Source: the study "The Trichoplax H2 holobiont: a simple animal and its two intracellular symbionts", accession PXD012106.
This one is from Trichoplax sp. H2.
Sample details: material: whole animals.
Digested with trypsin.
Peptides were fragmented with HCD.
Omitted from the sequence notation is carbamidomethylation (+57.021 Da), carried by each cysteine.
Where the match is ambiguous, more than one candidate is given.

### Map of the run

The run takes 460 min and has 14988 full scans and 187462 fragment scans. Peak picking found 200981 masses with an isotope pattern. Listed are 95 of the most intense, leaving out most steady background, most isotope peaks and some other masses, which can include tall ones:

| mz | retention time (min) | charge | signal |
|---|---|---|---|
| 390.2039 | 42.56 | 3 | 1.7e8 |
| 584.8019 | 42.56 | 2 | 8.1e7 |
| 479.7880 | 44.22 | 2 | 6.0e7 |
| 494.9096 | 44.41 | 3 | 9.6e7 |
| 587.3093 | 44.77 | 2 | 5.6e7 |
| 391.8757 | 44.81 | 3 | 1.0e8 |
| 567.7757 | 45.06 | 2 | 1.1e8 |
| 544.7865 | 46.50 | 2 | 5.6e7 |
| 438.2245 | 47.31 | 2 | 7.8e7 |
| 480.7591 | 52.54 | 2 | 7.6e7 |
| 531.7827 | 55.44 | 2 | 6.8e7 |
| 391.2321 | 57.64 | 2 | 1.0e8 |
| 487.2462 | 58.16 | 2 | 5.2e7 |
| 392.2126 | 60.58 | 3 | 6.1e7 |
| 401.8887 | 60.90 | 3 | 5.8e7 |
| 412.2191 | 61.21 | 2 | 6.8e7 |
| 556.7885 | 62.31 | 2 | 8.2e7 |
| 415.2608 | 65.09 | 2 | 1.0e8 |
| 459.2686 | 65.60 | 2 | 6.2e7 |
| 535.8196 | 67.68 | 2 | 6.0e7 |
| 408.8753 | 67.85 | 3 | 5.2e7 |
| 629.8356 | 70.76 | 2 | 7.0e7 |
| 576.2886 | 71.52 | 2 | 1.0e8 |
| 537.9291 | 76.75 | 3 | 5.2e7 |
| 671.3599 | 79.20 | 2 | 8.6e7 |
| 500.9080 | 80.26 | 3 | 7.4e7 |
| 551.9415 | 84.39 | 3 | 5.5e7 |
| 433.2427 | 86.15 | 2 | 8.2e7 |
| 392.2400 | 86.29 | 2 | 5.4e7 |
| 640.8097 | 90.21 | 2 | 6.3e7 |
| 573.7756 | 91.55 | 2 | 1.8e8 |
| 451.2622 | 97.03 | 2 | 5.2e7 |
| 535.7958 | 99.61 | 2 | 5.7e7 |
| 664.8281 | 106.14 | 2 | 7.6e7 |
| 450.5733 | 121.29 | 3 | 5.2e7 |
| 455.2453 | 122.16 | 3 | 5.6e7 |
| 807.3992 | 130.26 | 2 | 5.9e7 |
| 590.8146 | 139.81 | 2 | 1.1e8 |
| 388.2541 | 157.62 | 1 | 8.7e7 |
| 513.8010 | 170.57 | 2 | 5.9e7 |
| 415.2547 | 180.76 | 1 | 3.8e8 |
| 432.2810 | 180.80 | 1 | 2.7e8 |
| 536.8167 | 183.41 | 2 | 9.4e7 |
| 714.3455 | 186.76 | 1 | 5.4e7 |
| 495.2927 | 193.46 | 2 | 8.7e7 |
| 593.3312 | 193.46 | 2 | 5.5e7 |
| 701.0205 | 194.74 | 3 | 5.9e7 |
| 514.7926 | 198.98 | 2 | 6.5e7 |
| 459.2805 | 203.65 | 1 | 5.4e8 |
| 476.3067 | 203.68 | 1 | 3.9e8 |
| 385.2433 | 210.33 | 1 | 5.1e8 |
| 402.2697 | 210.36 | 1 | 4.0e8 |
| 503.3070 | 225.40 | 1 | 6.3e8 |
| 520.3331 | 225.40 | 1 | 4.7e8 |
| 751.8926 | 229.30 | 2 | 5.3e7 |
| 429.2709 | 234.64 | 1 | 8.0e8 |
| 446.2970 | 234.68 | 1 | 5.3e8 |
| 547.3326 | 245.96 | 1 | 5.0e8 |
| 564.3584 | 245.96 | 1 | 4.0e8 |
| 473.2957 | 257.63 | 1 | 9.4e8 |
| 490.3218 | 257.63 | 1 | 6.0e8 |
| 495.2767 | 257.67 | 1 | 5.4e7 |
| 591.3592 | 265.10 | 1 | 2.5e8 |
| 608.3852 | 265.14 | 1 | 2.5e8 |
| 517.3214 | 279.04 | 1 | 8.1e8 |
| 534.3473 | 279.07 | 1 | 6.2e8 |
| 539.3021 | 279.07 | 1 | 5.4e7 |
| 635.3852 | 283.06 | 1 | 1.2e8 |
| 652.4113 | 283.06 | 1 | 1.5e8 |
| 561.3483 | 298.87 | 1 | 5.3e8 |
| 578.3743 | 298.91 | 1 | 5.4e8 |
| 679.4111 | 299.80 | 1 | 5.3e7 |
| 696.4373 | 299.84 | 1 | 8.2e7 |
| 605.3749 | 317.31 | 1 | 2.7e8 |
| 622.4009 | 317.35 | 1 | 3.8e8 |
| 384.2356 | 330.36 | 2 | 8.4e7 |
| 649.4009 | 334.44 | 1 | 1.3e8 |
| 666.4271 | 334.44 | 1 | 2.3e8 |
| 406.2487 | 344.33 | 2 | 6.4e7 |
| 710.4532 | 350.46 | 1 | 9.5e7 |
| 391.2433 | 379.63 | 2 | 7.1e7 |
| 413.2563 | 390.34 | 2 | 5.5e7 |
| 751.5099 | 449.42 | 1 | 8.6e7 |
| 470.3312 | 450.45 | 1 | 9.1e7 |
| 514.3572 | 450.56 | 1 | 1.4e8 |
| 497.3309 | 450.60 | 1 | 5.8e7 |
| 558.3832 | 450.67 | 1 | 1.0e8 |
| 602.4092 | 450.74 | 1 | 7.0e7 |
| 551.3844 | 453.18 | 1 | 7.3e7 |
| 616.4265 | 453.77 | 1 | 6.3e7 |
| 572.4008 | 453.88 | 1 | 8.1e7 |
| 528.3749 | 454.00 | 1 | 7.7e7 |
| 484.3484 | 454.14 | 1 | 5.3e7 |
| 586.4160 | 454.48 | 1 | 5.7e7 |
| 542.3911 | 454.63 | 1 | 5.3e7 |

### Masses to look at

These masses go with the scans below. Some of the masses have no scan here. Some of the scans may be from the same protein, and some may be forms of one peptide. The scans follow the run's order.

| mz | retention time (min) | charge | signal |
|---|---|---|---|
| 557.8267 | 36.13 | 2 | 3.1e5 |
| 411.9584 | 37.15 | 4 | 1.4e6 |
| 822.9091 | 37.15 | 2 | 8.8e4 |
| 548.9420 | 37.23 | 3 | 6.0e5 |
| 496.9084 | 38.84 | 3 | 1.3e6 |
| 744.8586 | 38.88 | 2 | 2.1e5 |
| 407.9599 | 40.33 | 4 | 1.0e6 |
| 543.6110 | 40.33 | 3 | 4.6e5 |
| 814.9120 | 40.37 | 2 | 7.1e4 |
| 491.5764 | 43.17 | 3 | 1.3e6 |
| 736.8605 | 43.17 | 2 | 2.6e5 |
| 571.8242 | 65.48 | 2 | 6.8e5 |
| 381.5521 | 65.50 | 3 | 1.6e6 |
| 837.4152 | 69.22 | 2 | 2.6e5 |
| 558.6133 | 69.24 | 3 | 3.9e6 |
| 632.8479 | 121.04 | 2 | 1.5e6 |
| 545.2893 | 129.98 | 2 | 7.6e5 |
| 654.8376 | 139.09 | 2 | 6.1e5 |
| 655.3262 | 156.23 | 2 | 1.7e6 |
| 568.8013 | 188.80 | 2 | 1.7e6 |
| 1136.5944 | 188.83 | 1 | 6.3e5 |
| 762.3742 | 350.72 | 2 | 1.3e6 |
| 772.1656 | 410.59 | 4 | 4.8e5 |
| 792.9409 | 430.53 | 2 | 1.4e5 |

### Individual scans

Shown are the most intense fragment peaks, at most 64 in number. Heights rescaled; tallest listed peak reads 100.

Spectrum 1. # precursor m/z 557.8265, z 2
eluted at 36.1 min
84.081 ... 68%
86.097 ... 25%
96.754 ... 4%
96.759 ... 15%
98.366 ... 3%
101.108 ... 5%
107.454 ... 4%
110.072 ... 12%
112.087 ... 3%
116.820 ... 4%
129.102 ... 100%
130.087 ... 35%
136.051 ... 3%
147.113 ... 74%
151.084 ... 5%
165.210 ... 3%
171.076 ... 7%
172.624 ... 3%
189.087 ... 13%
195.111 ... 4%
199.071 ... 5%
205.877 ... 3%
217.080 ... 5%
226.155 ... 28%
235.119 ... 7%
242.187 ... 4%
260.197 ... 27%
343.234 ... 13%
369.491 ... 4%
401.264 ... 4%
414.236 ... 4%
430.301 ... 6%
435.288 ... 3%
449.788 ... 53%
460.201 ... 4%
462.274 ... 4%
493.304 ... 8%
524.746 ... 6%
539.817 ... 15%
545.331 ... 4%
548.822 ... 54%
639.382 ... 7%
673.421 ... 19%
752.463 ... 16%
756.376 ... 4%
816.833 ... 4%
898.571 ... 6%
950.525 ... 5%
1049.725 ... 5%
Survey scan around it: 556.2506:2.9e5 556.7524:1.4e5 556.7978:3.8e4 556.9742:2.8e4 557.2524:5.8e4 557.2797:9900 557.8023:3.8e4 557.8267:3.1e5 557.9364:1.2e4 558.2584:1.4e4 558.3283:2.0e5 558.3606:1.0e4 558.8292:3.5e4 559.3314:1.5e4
Peptide call: ESPKKDAVIK (99%)
Explained peaks: [(84.081, "imm K-NH3"), (86.097, "imm L/I"), (101.108, "imm K"), (129.102, "y1-H2O"), (130.087, "y1-NH3"), (147.113, "y1"), (189.087, "a2"), (199.071, "b2-H2O"), (217.080, "b2"), (226.155, "int. PK"), (242.187, "y2-H2O"), (260.197, "y2"), (401.264, "y7(2+)"), (414.236, "int. KDAV"), (430.301, "y4"), (449.788, "y8(2+)"), (493.304, "y9(2+)"), (545.331, "y5"), (548.822, "precursor-H2O(2+)"), (639.382, "int. PKKDAV"), (673.421, "y6"), (756.376, "b7"), (898.571, "y8"), (950.525, "b9-H2O")]

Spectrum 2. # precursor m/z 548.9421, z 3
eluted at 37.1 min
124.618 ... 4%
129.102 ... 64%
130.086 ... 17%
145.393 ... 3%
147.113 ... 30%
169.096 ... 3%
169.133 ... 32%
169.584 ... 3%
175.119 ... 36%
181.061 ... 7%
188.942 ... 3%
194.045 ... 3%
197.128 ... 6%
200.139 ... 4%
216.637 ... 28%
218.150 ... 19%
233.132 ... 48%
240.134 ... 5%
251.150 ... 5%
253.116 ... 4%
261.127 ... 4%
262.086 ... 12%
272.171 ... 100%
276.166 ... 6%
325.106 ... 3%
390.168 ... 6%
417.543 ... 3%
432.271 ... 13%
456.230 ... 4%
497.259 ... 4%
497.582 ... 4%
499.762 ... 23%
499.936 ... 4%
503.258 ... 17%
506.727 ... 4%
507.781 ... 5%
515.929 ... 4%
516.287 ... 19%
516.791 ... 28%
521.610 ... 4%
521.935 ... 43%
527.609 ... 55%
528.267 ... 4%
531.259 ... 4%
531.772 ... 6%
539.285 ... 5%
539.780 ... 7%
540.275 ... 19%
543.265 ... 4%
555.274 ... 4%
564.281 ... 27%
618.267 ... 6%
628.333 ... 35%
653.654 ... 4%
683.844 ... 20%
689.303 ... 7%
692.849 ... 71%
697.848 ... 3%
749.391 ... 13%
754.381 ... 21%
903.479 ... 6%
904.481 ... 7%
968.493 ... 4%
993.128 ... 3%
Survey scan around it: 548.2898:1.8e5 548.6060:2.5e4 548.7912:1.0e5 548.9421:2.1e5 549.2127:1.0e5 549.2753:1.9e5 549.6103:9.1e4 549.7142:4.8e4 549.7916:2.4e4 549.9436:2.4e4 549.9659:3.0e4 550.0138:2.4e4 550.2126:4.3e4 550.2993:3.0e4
Peptide call: M(ox)IEKENISHDTRR (99%)
Explained peaks: [(175.119, "y1"), (197.128, "b2-CH4SO"), (216.637, "y3(2+)"), (233.132, "a2"), (261.127, "b2"), (390.168, "b3"), (432.271, "y3"), (499.762, "y8(2+)"), (527.609, "precursor-CH4SO(3+)"), (543.265, "precursor-NH3(3+)"), (555.274, "y9-H2O(2+)"), (564.281, "y9(2+)"), (628.333, "y10(2+)"), (683.844, "y11-H2O(2+)"), (692.849, "y11(2+)"), (749.391, "y12(2+)")]

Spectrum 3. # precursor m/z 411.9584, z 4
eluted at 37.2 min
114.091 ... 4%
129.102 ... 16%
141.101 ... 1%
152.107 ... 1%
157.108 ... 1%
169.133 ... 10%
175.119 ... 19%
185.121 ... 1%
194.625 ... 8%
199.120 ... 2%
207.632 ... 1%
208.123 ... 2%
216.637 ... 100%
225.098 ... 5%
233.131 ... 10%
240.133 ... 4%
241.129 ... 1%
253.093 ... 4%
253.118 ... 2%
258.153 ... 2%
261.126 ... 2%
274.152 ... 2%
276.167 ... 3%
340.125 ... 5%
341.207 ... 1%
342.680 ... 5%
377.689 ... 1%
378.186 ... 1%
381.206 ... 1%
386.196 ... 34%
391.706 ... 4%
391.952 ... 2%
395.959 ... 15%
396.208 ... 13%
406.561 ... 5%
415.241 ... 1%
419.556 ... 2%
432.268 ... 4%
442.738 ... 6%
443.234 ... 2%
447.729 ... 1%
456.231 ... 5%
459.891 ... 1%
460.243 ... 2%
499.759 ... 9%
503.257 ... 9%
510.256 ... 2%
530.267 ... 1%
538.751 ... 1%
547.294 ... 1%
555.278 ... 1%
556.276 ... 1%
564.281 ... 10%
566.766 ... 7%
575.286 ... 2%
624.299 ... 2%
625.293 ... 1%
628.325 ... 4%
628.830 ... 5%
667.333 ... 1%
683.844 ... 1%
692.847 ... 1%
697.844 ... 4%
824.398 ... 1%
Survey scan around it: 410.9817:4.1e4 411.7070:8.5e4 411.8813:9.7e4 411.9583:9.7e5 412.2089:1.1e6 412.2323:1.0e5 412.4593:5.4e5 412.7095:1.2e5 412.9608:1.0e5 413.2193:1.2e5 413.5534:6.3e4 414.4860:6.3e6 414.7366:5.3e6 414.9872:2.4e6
The same neutral mass as scan 2, at another charge and at about the same time. Shared peaks include that scan's b2, y1, y3, y3(2+), y8(2+), y9(2+), y10(2+) and y11(2+).
Peptide call: M(ox)IEKENISHDTRR (99%)
Explained peaks: [(157.108, "y1-H2O"), (175.119, "y1"), (207.632, "y3-H2O(2+)"), (208.123, "y3-NH3(2+)"), (216.637, "y3(2+)"), (225.098, "int. SH"), (233.131, "a2"), (253.093, "int. HD"), (261.126, "b2"), (274.152, "y4(2+)"), (340.125, "int. SHD"), (342.680, "y5(2+)"), (386.196, "y6(2+)"), (395.959, "precursor-CH4SO(4+)"), (396.208, "precursor-CH4SO(4+) M+1"), (415.241, "y3-NH3"), (432.268, "y3"), (442.738, "y7(2+)"), (499.759, "y8(2+)"), (530.267, "y4-NH3"), (547.294, "y4"), (555.278, "y9-H2O(2+)"), (564.281, "y9(2+)"), (628.325, "y10(2+)"), (628.830, "y10(2+) M+1"), (667.333, "y5-NH3"), (683.844, "y11-H2O(2+)"), (692.847, "y11(2+)")]

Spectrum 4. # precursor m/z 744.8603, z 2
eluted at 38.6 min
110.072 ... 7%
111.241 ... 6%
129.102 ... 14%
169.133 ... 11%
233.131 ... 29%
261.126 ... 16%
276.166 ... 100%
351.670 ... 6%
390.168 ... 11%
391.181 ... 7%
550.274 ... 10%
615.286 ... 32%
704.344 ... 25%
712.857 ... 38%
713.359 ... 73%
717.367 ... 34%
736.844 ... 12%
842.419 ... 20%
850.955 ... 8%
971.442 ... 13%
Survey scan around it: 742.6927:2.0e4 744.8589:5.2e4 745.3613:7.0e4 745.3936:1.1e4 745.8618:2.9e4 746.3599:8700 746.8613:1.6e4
Against scan 2, the neutral mass is about 156.10 Da lighter. The peaks in common include scan 2's b2 and b3. Moved by the same mass, divided by the ion's charge: that scan's y3 to 276.166 (y2 here), y10(2+) to 550.274 (y9(2+) here).
Peptide call: M(ox)IEKENISHDTR (99%)
Explained peaks: [(110.072, "imm H"), (233.131, "a2"), (261.126, "b2"), (276.166, "y2"), (390.168, "b3"), (550.274, "y9(2+)"), (615.286, "y5"), (712.857, "precursor-CH4SO(2+)"), (842.419, "y7"), (971.442, "y8")]

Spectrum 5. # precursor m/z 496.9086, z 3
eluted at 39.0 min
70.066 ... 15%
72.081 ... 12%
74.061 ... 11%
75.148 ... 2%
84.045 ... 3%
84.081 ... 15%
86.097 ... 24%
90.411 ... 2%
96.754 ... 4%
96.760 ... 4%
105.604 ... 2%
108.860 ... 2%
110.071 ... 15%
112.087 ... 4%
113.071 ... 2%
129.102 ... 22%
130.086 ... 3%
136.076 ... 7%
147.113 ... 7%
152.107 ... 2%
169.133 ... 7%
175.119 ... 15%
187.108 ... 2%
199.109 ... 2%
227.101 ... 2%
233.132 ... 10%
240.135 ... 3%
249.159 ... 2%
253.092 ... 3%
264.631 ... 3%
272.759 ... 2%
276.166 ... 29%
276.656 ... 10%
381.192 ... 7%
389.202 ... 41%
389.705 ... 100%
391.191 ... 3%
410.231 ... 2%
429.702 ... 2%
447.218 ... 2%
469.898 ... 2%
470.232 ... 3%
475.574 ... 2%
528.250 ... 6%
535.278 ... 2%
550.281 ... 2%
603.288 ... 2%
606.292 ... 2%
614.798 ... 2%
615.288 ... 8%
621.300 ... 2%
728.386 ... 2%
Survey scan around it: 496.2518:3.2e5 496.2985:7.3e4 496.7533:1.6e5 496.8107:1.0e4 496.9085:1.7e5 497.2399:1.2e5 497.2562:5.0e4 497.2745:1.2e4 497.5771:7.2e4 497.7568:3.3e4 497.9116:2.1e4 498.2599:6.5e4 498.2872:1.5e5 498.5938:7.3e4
Same neutral mass as scan 4, at another charge and at about the same time. Recurring here: scan 4's y2, y5 and y9(2+).
Peptide call: M(ox)IEKENISHDTR (99%)
Explained peaks: [(74.061, "imm T"), (84.045, "imm E-H2O"), (84.081, "imm K-NH3"), (86.097, "imm L/I"), (110.071, "imm H"), (112.087, "imm R-NH3"), (175.119, "y1"), (233.132, "a2"), (264.631, "y4(2+)"), (276.166, "y2"), (391.191, "y3"), (475.574, "precursor-CH4SO(3+)"), (528.250, "y4"), (550.281, "y9(2+)"), (606.292, "y10-NH3(2+)"), (614.798, "y10(2+)"), (615.288, "y5")]

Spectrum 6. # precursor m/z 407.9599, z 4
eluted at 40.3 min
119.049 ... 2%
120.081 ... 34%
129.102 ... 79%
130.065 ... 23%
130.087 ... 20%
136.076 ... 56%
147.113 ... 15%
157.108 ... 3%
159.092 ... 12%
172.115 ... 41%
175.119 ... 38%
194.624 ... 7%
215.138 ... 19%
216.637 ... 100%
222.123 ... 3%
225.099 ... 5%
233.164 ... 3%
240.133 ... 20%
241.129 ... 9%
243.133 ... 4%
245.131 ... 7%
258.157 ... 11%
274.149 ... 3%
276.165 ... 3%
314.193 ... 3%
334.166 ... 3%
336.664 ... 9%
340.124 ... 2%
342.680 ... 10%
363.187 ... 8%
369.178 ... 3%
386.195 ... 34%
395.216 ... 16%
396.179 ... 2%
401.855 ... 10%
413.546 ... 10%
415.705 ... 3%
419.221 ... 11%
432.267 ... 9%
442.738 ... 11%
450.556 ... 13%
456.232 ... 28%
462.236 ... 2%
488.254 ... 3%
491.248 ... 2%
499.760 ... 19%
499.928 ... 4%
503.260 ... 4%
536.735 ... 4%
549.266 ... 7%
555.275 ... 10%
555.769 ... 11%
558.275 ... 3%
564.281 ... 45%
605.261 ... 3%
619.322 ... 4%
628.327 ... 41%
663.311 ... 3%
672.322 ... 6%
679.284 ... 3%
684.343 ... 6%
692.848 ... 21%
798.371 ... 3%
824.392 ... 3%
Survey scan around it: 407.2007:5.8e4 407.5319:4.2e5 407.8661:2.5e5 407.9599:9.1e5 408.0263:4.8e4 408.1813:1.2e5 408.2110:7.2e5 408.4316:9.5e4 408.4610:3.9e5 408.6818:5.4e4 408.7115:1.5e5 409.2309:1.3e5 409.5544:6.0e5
Against scan 2, the neutral mass is about 15.99 Da lighter. Shared peaks include scan 2's y1, y3, y3(2+), y8(2+), y9(2+), y10(2+) and y11(2+). Moved by the same mass: that scan's b2 to 245.131.
Peptide call: MIEKENISHDTRR (99%)
Explained peaks: [(157.108, "y1-H2O"), (175.119, "y1"), (215.138, "int. IE-CO"), (216.637, "y3(2+)"), (225.099, "int. SH"), (243.133, "int. IE"), (245.131, "b2"), (258.157, "int. TR"), (274.149, "y4(2+)"), (314.193, "y2-NH3"), (334.166, "y5-NH3(2+)"), (340.124, "int. SHD"), (342.680, "y5(2+)"), (386.195, "y6(2+)"), (419.221, "y10(3+)"), (432.267, "y3"), (442.738, "y7(2+)"), (462.236, "y11(3+)"), (491.248, "y8-NH3(2+)"), (499.760, "y8(2+)"), (499.928, "y12(3+)"), (555.275, "y9-H2O(2+)"), (555.769, "y9-NH3(2+)"), (564.281, "y9(2+)"), (619.322, "y10-H2O(2+)"), (628.327, "y10(2+)"), (692.848, "y11(2+)")]

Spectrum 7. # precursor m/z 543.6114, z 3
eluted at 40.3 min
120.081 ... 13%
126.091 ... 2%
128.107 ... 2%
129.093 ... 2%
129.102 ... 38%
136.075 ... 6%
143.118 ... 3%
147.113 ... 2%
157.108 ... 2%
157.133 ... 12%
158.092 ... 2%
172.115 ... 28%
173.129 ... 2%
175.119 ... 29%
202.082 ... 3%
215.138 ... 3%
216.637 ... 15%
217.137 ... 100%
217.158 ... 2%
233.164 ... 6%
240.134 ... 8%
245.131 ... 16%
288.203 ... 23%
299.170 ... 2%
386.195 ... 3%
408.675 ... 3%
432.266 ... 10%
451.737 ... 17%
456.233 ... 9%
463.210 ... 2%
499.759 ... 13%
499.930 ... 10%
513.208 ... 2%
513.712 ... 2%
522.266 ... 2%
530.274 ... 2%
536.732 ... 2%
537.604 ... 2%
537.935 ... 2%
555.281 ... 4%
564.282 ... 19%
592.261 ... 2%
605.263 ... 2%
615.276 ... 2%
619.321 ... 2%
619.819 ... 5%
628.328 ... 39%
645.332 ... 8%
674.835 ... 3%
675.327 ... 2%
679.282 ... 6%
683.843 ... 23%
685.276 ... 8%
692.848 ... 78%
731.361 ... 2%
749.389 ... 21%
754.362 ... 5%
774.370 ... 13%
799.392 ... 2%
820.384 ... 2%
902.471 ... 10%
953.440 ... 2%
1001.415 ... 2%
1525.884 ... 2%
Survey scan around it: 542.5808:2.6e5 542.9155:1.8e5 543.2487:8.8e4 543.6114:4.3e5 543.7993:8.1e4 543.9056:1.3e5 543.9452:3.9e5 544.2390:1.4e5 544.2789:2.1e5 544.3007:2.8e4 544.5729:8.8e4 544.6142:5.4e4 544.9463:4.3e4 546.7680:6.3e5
Same neutral mass as scan 6, in a different charge state and at about the same time. Shared peaks include scan 6's y3, y3(2+), y6(2+), y8(2+), y9(2+), y10(2+), y11(2+) and y12(3+).
Peptide call: MIEKENISHDTRR (99%)
Explained peaks: [(157.108, "y1-H2O"), (158.092, "y1-NH3"), (175.119, "y1"), (216.637, "y3(2+)"), (217.137, "a2"), (245.131, "b2"), (386.195, "y6(2+)"), (432.266, "y3"), (499.759, "y8(2+)"), (499.930, "y12(3+)"), (537.604, "precursor-H2O(3+)"), (537.935, "precursor-NH3(3+)"), (564.282, "y9(2+)"), (619.321, "y10-H2O(2+)"), (619.819, "y10-NH3(2+)"), (628.328, "y10(2+)"), (683.843, "y11-H2O(2+)"), (692.848, "y11(2+)"), (749.389, "y12(2+)"), (754.362, "y6-NH3")]

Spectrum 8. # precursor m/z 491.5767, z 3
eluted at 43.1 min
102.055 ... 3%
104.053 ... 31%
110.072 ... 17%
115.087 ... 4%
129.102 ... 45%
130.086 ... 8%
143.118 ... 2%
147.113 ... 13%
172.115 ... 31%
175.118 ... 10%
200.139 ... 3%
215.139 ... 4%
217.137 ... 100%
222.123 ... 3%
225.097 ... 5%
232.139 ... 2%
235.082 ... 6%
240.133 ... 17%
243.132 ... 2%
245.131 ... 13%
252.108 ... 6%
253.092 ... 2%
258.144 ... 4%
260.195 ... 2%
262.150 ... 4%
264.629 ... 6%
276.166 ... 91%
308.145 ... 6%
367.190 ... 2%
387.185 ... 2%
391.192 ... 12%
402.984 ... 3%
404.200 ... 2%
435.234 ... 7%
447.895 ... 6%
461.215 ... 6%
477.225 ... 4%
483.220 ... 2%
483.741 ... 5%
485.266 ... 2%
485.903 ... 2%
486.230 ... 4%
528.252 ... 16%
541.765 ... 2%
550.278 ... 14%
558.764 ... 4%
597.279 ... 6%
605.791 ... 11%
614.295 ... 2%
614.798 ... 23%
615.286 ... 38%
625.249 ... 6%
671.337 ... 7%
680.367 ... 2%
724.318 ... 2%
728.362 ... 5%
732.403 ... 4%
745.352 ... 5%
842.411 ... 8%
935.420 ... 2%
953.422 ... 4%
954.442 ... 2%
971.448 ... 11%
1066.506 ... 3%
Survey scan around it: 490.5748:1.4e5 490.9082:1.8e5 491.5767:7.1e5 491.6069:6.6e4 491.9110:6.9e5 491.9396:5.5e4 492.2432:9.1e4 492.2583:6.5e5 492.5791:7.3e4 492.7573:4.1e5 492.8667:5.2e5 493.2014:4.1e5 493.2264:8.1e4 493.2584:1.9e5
Compared with scan 5, this peptide measures about 16.00 Da lighter. The peaks in common include that scan's y1, y2, y3, y4, y4(2+), y5, y9(2+) and y10(2+).
Peptide call: MIEKENISHDTR (99%)
Explained peaks: [(102.055, "imm E"), (104.053, "imm M"), (110.072, "imm H"), (175.118, "y1"), (215.139, "int. IE-CO"), (217.137, "a2"), (225.097, "int. SH"), (240.133, "int. EK-H2O"), (243.132, "int. IE"), (245.131, "b2"), (253.092, "int. HD"), (258.144, "int. EK"), (264.629, "y4(2+)"), (276.166, "y2"), (308.145, "y5(2+)"), (367.190, "y9(3+)"), (387.185, "int. EKE"), (391.192, "y3"), (447.895, "y11(3+)"), (477.225, "y8-H2O(2+)"), (485.903, "precursor-NH3(3+)"), (486.230, "y8(2+)"), (528.252, "y4"), (541.765, "b9(2+)"), (550.278, "y9(2+)"), (597.279, "y5-H2O"), (605.791, "y10-H2O(2+)"), (614.798, "y10(2+)"), (615.286, "y5"), (671.337, "y11(2+)"), (728.362, "y6"), (745.352, "b6"), (842.411, "y7"), (971.448, "y8")]

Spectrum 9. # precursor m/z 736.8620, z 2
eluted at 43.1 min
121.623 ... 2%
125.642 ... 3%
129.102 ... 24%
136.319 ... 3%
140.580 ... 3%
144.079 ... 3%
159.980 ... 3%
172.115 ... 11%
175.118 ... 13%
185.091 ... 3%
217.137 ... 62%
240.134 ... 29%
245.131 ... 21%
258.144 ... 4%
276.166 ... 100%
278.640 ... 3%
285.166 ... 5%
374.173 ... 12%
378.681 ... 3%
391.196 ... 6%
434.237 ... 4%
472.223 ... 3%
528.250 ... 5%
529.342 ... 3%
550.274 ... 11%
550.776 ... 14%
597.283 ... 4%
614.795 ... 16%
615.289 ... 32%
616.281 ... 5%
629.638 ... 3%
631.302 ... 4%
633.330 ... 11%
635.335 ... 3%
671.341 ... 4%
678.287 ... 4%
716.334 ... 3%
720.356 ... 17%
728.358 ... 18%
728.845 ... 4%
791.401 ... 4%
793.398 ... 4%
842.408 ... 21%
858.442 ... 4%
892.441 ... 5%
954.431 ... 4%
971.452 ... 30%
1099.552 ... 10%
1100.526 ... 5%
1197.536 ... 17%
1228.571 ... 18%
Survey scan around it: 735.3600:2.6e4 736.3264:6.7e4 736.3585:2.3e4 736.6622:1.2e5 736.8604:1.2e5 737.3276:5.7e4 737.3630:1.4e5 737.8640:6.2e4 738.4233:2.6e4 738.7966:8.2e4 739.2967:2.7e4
Same neutral mass as scan 8, at another charge and at about the same time. Recurring here: that scan's y4, y5, y6, y7, y8, y9(2+), y10(2+) and y11(2+).
Peptide call: MIEKENISHDTR (99%)
Explained peaks: [(175.118, "y1"), (217.137, "a2"), (240.134, "int. EK-H2O"), (245.131, "b2"), (258.144, "int. EK"), (276.166, "y2"), (374.173, "b3"), (391.196, "y3"), (528.250, "y4"), (550.274, "y9(2+)"), (550.776, "y9(2+) M+1"), (597.283, "y5-H2O"), (614.795, "y10(2+)"), (615.289, "y5"), (631.302, "b5"), (671.341, "y11(2+)"), (728.358, "y6"), (842.408, "y7"), (858.442, "b7"), (954.431, "y8-NH3"), (971.452, "y8"), (1099.552, "y9"), (1197.536, "b10"), (1228.571, "y10")]

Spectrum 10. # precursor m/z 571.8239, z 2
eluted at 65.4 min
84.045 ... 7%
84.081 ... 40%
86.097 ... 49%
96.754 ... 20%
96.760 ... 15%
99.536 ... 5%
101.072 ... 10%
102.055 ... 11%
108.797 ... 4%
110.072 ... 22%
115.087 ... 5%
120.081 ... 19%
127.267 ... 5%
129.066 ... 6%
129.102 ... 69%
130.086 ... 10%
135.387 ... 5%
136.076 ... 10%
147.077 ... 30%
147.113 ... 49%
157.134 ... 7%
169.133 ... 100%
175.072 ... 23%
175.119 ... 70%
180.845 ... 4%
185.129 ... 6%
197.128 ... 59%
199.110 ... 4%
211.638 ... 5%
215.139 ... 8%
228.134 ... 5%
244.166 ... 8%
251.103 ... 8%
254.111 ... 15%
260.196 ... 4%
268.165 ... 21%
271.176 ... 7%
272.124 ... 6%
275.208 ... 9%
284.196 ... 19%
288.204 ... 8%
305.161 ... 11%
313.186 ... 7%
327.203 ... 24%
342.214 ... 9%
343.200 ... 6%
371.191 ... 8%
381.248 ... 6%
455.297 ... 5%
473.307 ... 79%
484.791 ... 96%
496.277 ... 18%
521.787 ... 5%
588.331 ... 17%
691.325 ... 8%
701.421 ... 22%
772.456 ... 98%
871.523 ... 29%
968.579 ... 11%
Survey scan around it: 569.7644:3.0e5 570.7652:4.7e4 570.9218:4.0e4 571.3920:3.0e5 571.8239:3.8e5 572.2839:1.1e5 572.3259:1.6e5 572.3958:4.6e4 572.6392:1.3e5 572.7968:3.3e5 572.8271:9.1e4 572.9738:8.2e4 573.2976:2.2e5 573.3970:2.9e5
Peptide call: SSPVALDPTKK (99%)
Explained peaks: [(84.081, "imm K-NH3"), (86.097, "imm L/I"), (129.102, "y1-H2O"), (130.086, "y1-NH3"), (147.077, "a2"), (147.113, "y1"), (157.134, "int. AL-CO"), (169.133, "int. PV-CO"), (175.072, "b2"), (185.129, "int. AL"), (197.128, "int. PV"), (254.111, "b3-H2O"), (268.165, "int. PVA"), (272.124, "b3"), (275.208, "y2"), (284.196, "int. VAL"), (327.203, "int. PTK"), (343.200, "a4"), (371.191, "b4"), (381.248, "int. PVAL"), (455.297, "y4-H2O"), (473.307, "y4"), (484.791, "y9(2+)"), (496.277, "int. PVALD"), (588.331, "y5"), (701.421, "y6"), (772.456, "y7"), (871.523, "y8"), (968.579, "y9")]

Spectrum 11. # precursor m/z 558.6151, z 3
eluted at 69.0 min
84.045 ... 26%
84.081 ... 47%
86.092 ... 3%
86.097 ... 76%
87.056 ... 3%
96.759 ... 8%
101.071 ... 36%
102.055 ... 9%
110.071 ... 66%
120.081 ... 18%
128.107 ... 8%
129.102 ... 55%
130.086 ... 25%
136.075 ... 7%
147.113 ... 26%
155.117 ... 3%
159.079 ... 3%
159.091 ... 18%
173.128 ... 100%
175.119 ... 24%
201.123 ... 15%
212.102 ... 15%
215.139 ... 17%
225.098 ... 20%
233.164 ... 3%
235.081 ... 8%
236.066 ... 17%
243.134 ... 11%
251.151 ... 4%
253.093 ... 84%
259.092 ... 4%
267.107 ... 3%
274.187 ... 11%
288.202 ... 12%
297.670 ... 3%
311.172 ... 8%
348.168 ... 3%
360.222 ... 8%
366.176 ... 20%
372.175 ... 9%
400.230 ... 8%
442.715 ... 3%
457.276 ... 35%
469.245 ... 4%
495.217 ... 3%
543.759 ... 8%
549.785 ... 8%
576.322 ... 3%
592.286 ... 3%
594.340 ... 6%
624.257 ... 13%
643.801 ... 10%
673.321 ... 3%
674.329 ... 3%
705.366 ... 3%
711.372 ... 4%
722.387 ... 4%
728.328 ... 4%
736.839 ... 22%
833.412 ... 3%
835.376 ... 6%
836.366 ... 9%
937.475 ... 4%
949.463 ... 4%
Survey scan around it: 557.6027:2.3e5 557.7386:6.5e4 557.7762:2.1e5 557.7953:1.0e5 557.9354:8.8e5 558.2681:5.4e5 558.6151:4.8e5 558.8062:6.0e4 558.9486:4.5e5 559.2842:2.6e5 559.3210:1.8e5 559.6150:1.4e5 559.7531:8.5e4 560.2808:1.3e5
Peptide call: DHLEEISQQHPNVK (99%)
Explained peaks: [(84.045, "imm E-H2O"), (84.081, "imm K-NH3"), (86.097, "imm L/I"), (87.056, "imm N"), (101.071, "imm Q"), (102.055, "imm E"), (110.071, "imm H"), (129.102, "y1-H2O"), (130.086, "y1-NH3"), (147.113, "y1"), (173.128, "int. IS-CO"), (201.123, "int. IS"), (212.102, "int. PN"), (215.139, "int. LE-CO"), (225.098, "a2"), (235.081, "b2-H2O"), (243.134, "int. LE"), (251.151, "int. HL"), (253.093, "b2"), (259.092, "int. EE"), (297.670, "y5(2+)"), (311.172, "int. PNV"), (348.168, "b3-H2O"), (360.222, "y3"), (366.176, "b3"), (372.175, "int. LEE"), (457.276, "y4"), (469.245, "y8(2+)"), (495.217, "b4"), (594.340, "y5"), (624.257, "b5"), (705.366, "y6-NH3"), (711.372, "y12(2+)"), (722.387, "y6"), (833.412, "y7-NH3"), (937.475, "y8")]

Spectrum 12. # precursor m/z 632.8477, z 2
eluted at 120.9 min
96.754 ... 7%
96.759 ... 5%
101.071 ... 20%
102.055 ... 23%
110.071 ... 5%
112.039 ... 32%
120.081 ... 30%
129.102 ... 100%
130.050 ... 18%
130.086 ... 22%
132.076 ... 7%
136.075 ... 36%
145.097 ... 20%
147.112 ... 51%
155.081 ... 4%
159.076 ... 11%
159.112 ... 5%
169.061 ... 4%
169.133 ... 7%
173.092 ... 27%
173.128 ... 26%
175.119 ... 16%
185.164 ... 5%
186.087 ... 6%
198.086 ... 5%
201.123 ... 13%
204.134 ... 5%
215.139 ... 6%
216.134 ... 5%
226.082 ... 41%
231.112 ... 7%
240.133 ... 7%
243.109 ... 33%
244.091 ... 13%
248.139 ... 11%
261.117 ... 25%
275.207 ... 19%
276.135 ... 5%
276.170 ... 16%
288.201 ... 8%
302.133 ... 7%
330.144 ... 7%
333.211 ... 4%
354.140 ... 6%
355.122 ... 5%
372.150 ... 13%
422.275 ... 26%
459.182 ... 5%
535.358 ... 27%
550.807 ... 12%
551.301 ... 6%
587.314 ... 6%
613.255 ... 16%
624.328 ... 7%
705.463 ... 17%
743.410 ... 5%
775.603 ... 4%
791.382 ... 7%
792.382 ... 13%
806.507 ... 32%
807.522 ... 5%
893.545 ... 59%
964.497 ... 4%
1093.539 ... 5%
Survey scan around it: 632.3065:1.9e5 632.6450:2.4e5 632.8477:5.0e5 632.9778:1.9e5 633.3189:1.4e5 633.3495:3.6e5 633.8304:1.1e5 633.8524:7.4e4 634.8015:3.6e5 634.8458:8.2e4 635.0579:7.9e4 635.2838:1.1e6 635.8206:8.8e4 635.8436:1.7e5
Peptide call: (ac)-SNQSTAVLFKK (99%)
Explained peaks: [(101.071, "imm Q"), (102.055, "a1"), (120.081, "imm F"), (129.102, "y1-H2O"), (130.050, "b1"), (130.086, "y1-NH3"), (145.097, "int. TA-CO"), (147.112, "y1"), (155.081, "int. TA-H2O"), (173.092, "int. TA"), (226.082, "b2-H2O"), (243.109, "int. NQ"), (244.091, "b2"), (275.207, "y2"), (276.170, "int. FK"), (354.140, "b3-H2O"), (355.122, "b3-NH3"), (372.150, "b3"), (422.275, "y3"), (459.182, "b4"), (535.358, "y4"), (613.255, "b6-H2O"), (624.328, "precursor-NH3(2+)"), (705.463, "y6"), (806.507, "y7"), (893.545, "y8")]

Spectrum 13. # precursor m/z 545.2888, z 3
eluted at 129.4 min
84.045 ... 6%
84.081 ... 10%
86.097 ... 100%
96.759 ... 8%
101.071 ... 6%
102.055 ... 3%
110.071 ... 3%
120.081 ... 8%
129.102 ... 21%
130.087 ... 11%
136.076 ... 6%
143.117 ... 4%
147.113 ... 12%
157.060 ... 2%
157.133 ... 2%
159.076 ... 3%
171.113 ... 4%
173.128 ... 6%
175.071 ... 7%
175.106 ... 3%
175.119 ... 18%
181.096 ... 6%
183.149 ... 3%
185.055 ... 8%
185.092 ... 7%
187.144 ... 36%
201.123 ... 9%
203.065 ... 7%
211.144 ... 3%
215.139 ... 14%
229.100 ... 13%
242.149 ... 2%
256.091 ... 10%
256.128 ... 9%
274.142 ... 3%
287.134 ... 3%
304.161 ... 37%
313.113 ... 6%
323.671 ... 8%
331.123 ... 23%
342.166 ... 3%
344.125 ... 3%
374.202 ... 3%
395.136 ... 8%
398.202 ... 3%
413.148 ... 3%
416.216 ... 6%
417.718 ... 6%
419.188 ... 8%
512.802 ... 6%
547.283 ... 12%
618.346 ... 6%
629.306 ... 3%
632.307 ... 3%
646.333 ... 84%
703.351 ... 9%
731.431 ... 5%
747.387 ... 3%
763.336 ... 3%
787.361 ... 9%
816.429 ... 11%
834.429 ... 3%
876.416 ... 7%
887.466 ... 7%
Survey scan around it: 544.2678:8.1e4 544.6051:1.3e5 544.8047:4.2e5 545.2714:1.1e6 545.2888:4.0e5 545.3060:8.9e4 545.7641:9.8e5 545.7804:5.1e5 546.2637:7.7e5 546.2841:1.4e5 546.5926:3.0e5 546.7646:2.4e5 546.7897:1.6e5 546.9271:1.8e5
Peptide call: not identified

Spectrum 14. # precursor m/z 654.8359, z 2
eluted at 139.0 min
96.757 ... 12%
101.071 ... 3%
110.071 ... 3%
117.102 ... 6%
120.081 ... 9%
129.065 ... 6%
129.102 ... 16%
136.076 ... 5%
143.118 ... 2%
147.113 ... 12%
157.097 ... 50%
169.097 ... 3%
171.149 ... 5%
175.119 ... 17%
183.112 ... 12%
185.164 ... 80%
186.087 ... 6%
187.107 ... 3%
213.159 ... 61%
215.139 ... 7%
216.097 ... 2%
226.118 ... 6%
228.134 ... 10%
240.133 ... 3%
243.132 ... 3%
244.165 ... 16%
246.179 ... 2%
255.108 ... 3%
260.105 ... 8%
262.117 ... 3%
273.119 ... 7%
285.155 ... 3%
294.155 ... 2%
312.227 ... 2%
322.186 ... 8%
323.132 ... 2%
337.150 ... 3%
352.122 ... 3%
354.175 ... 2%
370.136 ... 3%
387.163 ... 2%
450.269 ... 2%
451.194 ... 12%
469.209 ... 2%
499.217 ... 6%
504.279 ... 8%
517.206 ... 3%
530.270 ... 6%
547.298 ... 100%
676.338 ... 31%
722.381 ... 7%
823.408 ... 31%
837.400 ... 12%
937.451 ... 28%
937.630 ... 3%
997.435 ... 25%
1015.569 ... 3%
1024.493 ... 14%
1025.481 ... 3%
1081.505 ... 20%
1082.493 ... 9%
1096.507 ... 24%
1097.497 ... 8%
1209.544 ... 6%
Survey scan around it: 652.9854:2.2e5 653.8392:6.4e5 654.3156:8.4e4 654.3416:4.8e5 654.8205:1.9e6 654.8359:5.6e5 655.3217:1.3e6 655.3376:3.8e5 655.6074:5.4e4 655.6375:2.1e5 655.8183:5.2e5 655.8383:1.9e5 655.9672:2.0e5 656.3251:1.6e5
Peptide call: IVVCDNGTGFVK (99%)
Explained peaks: [(120.081, "imm F"), (129.102, "y1-H2O"), (147.113, "y1"), (185.164, "a2"), (213.159, "b2"), (216.097, "int. GTG"), (246.179, "y2"), (255.108, "int. NGT-H2O"), (273.119, "int. NGT"), (312.227, "b3"), (450.269, "y4"), (499.217, "y9(2+)"), (722.381, "y7"), (837.400, "y8"), (997.435, "y9"), (1096.507, "y10")]
Apparently also in the isolation window: VGAGSNFEPQFR (2+), giving b2 157.097, y1 175.119, b3 228.134, b4 285.155, y2 322.186, y4 547.298, y5 676.338, y6 823.408, y7 937.451, y9 1081.505

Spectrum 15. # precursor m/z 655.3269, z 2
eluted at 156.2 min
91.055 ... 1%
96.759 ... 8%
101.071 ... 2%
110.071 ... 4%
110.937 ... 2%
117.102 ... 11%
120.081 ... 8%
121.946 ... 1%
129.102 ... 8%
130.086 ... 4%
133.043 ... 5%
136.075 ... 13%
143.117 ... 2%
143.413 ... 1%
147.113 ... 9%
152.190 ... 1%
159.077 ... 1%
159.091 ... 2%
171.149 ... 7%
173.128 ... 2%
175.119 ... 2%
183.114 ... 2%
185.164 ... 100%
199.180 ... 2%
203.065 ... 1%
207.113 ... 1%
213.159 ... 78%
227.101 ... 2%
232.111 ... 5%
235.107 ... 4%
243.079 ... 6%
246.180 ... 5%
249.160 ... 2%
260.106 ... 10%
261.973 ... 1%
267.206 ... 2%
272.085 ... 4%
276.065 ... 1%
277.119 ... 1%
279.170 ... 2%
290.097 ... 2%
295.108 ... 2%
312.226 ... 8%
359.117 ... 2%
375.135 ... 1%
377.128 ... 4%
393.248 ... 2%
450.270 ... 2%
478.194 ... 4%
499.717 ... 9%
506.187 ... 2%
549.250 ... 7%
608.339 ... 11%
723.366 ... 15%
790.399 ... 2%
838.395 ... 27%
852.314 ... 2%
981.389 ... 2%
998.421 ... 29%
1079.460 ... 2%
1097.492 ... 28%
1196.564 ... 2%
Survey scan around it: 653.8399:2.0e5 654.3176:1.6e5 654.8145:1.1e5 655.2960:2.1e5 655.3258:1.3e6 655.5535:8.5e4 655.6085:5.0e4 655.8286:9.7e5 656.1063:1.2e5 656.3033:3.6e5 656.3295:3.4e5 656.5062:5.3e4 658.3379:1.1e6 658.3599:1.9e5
Compared with scan 14, this peptide measures about 0.98 Da heavier. Recurring here: that scan's b2, b3, y1, y2 and y4. Shifted by that mass, divided by the ion's charge: that scan's y7 to 723.366, y8 to 838.395, y9 to 998.421, y9(2+) to 499.717, y10 to 1097.492.
Peptide call: IVVCDN(deam)GTGFVK (99%)
Explained peaks: [(120.081, "imm F"), (129.102, "y1-H2O"), (130.086, "y1-NH3"), (133.043, "imm C(cam)"), (147.113, "y1"), (159.077, "int. GT"), (185.164, "a2"), (213.159, "b2"), (232.111, "int. VC-CO"), (246.180, "y2"), (260.106, "int. VC"), (276.065, "int. CD"), (312.226, "b3"), (375.135, "int. VCD"), (393.248, "y3"), (450.270, "y4"), (499.717, "y9(2+)"), (549.250, "y10(2+)"), (608.339, "y6"), (723.366, "y7"), (838.395, "y8"), (981.389, "y9-NH3"), (998.421, "y9"), (1097.492, "y10"), (1196.564, "y11")]

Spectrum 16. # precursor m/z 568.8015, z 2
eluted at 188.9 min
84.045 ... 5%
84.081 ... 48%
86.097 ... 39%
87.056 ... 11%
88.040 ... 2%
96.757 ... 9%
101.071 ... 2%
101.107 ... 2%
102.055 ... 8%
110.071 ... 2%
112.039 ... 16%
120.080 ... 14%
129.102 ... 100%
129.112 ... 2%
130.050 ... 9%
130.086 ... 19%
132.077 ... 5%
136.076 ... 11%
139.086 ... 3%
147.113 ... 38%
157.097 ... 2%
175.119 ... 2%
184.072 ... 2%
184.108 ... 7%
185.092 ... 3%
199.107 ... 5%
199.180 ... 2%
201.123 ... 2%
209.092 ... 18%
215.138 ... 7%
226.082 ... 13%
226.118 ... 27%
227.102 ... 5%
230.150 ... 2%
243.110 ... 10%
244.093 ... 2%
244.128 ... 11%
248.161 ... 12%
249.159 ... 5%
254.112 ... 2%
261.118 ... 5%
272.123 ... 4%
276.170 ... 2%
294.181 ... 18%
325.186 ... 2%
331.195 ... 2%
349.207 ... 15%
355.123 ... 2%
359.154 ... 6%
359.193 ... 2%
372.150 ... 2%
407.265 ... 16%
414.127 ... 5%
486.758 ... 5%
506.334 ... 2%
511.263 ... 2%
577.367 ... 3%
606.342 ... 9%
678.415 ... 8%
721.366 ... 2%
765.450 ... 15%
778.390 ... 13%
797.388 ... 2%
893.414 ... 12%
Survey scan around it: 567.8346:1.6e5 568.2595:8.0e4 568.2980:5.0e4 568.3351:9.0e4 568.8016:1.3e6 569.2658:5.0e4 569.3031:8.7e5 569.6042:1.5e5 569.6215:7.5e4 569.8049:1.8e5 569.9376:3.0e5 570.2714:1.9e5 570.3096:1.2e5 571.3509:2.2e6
Against scan 12, the neutral mass is about 128.09 Da lighter. Shared peaks include scan 12's b1, b2, b3 and y1. Moved by the same mass: scan 12's y3 to 294.181 (y2 here), y4 to 407.265 (y3 here), y6 to 577.367 (y5 here), y7 to 678.415 (y6 here), y8 to 765.450 (y7 here).
Peptide call: (ac)-SNQSTAVLFK (99%)
Explained peaks: [(84.045, "imm Q-NH3"), (84.081, "imm K-NH3"), (86.097, "imm L/I"), (87.056, "imm N"), (101.071, "imm Q"), (101.107, "imm K"), (102.055, "a1"), (120.080, "imm F"), (129.102, "y1-H2O"), (130.050, "b1"), (130.086, "y1-NH3"), (147.113, "y1"), (226.082, "b2-H2O"), (244.093, "b2"), (276.170, "y2-H2O"), (294.181, "y2"), (331.195, "y6-NH3(2+)"), (355.123, "b3-NH3"), (359.193, "int. STAV"), (372.150, "b3"), (407.265, "y3"), (506.334, "y4"), (577.367, "y5"), (678.415, "y6"), (765.450, "y7")]

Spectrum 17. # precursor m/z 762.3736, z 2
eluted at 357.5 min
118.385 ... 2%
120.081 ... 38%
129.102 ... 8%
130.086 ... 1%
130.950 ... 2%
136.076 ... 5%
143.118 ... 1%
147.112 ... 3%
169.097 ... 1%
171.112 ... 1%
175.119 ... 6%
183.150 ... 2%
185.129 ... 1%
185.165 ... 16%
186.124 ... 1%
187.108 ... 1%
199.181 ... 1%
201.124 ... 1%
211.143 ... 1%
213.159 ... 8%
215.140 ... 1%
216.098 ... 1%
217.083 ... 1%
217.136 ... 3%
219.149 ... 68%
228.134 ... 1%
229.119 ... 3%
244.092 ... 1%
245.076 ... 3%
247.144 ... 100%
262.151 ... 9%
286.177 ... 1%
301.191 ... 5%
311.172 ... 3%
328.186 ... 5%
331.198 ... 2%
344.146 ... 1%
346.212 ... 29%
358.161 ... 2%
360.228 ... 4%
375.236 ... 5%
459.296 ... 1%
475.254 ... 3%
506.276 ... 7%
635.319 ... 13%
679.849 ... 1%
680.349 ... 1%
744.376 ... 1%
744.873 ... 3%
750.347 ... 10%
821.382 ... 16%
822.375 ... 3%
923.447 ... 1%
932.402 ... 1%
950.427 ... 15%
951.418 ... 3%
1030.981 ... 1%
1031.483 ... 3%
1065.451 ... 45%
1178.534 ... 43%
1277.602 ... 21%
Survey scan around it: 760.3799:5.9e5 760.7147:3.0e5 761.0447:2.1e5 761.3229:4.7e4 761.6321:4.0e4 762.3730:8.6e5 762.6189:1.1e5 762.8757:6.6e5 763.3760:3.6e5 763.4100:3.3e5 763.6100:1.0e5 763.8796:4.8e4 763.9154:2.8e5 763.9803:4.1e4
Peptide call: none found

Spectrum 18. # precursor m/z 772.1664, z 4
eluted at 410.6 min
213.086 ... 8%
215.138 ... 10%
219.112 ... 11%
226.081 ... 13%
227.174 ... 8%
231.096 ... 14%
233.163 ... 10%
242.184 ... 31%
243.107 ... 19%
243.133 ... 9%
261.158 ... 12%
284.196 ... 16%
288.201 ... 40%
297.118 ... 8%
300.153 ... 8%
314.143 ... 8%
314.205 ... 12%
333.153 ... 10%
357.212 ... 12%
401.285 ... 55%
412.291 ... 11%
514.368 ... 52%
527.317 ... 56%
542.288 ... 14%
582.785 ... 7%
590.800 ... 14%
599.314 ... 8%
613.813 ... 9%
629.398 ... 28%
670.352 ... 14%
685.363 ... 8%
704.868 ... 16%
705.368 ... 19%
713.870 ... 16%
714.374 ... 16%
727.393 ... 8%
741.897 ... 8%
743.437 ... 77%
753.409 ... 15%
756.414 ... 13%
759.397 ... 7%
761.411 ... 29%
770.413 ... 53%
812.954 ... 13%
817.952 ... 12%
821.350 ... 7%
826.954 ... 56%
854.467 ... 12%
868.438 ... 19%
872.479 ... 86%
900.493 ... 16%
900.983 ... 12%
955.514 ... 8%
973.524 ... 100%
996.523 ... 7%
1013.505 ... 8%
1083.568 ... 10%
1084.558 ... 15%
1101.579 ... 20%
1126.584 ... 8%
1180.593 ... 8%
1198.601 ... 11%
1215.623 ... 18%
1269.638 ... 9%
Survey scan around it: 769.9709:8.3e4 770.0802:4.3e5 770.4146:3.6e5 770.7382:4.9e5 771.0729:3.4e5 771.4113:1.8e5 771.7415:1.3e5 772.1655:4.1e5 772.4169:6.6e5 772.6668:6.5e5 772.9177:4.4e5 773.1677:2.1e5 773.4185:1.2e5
Peptide call: AVLKDPEDKTELSLLFANQTENDILLR (99%)
Explained peaks: [(213.086, "int. DP"), (215.138, "int. EL-CO"), (219.112, "int. FA"), (227.174, "int. LL"), (231.096, "int. TE"), (233.163, "int. LF-CO"), (242.184, "int. LK"), (243.107, "int. NQ"), (243.133, "int. EL"), (261.158, "int. LF"), (284.196, "b3"), (288.201, "y2"), (314.143, "int. ANQ"), (314.205, "int. LSL"), (333.153, "int. FAN"), (357.212, "int. LKD"), (401.285, "y3"), (412.291, "b4"), (514.368, "y4"), (527.317, "b5"), (542.288, "y9-H2O(2+)"), (599.314, "y10-H2O(2+)"), (613.813, "b11(2+)"), (629.398, "y5"), (670.352, "b12(2+)"), (704.868, "b13-H2O(2+)"), (705.368, "b13-H2O(2+) M+1"), (713.870, "b13(2+)"), (714.374, "b13(2+) M+1"), (743.437, "y6"), (753.409, "b7"), (761.411, "b14-H2O(2+)"), (770.413, "b14(2+)"), (817.952, "b15-H2O(2+)"), (826.954, "b15(2+)"), (854.467, "y7-H2O"), (868.438, "b8"), (872.479, "y7"), (900.493, "b16(2+)"), (955.514, "y8-H2O"), (973.524, "y8"), (996.523, "b9"), (1083.568, "y9-H2O"), (1084.558, "y9-NH3"), (1101.579, "y9"), (1198.601, "y10-NH3"), (1215.623, "y10"), (1269.638, "y11-NH3")]

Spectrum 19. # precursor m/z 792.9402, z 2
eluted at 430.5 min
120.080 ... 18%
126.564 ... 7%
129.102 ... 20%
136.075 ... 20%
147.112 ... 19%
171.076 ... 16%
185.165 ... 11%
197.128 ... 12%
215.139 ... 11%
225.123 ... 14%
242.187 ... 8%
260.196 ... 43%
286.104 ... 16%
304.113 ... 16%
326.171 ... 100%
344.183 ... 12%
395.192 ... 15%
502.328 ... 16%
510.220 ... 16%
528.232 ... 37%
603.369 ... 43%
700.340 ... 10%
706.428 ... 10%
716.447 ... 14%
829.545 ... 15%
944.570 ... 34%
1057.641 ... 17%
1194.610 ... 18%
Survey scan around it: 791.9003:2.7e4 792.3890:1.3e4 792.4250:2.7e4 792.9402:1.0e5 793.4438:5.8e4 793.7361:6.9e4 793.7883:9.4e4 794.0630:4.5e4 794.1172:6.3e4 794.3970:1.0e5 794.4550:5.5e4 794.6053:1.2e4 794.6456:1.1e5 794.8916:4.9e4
Peptide call: (pyro)-QLTSDIDLITEILK (99%)
Explained peaks: [(129.102, "y1-H2O"), (147.112, "y1"), (197.128, "a2"), (215.139, "int. LT"), (225.123, "b2"), (242.187, "y2-H2O"), (260.196, "y2"), (286.104, "int. TSD-H2O"), (304.113, "int. TSD"), (326.171, "b3"), (344.183, "int. ITE"), (395.192, "b4-H2O"), (502.328, "y4"), (510.220, "b5-H2O"), (528.232, "b5"), (603.369, "y5"), (716.447, "y6"), (829.545, "y7"), (944.570, "y8"), (1057.641, "y9"), (1194.610, "b11-H2O")]

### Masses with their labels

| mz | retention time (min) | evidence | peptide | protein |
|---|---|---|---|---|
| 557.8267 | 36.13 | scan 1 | ESPKKDAVIK | NADH-cytochrome b5 reductase (B3RLU5) |
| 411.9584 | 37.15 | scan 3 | M(ox)IEKENISHDTRR | NADH-cytochrome b5 reductase (B3RLU5) |
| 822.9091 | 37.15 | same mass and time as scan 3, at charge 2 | M(ox)IEKENISHDTRR | NADH-cytochrome b5 reductase (B3RLU5) |
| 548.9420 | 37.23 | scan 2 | M(ox)IEKENISHDTRR | NADH-cytochrome b5 reductase (B3RLU5) |
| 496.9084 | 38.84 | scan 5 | M(ox)IEKENISHDTR | NADH-cytochrome b5 reductase (B3RLU5) |
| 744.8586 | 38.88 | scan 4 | M(ox)IEKENISHDTR | NADH-cytochrome b5 reductase (B3RLU5) |
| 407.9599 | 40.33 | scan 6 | MIEKENISHDTRR | NADH-cytochrome b5 reductase (B3RLU5) |
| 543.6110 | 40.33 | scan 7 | MIEKENISHDTRR | NADH-cytochrome b5 reductase (B3RLU5) |
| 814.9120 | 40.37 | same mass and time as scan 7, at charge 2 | MIEKENISHDTRR | NADH-cytochrome b5 reductase (B3RLU5) |
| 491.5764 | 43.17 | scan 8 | MIEKENISHDTR | NADH-cytochrome b5 reductase (B3RLU5) |
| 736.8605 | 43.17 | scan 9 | MIEKENISHDTR | NADH-cytochrome b5 reductase (B3RLU5) |
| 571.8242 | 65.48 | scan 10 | SSPVALDPTKK | NADH-cytochrome b5 reductase (B3RLU5) |
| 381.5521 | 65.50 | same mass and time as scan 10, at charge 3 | SSPVALDPTKK | NADH-cytochrome b5 reductase (B3RLU5) |
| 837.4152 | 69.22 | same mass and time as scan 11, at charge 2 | DHLEEISQQHPNVK | NADH-cytochrome b5 reductase (B3RLU5) |
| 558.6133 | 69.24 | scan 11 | DHLEEISQQHPNVK | NADH-cytochrome b5 reductase (B3RLU5) |
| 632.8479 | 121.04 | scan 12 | (ac)-SNQSTAVLFKK | Guanine nucleotide-binding protein subunit gamma (A0A3S8RDA5) |
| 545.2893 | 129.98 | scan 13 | unlabelled | - |
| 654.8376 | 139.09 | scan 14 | IVVCDNGTGFVK | Uncharacterized protein (B3RJY8) |
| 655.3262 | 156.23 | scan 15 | IVVCDN(deam)GTGFVK | Uncharacterized protein (B3RJY8) |
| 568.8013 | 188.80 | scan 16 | (ac)-SNQSTAVLFK | Guanine nucleotide-binding protein subunit gamma (A0A3S8RDA5) |
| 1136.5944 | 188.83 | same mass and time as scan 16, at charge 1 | (ac)-SNQSTAVLFK | Guanine nucleotide-binding protein subunit gamma (A0A3S8RDA5) |
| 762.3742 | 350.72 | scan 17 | unlabelled | - |
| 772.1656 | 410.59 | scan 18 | AVLKDPEDKTELSLLFANQTENDILLR | NADH-cytochrome b5 reductase (B3RLU5) |
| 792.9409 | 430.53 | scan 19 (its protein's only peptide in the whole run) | (pyro)-QLTSDIDLITEILK | HTH La-type RNA-binding domain-containing protein (B3RRH0) (rests on one peptide) |

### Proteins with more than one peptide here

- Scans 1, 2, 3, 4, 5, 6, 7, 8, 9, 10, 11 and 18: 6 peptides of NADH-cytochrome b5 reductase (TRIADDRAFT_52127, B3RLU5, Trichoplax adhaerens). These scans cover residues 105-115, 120-132, 234-243 and 266-306 of its 381 residues.
- Scans 12 and 16: 2 peptides of Guanine nucleotide-binding protein subunit gamma (A0A3S8RDA5, Trichoplax adhaerens). These scans cover residues 2-12 of its 68 residues.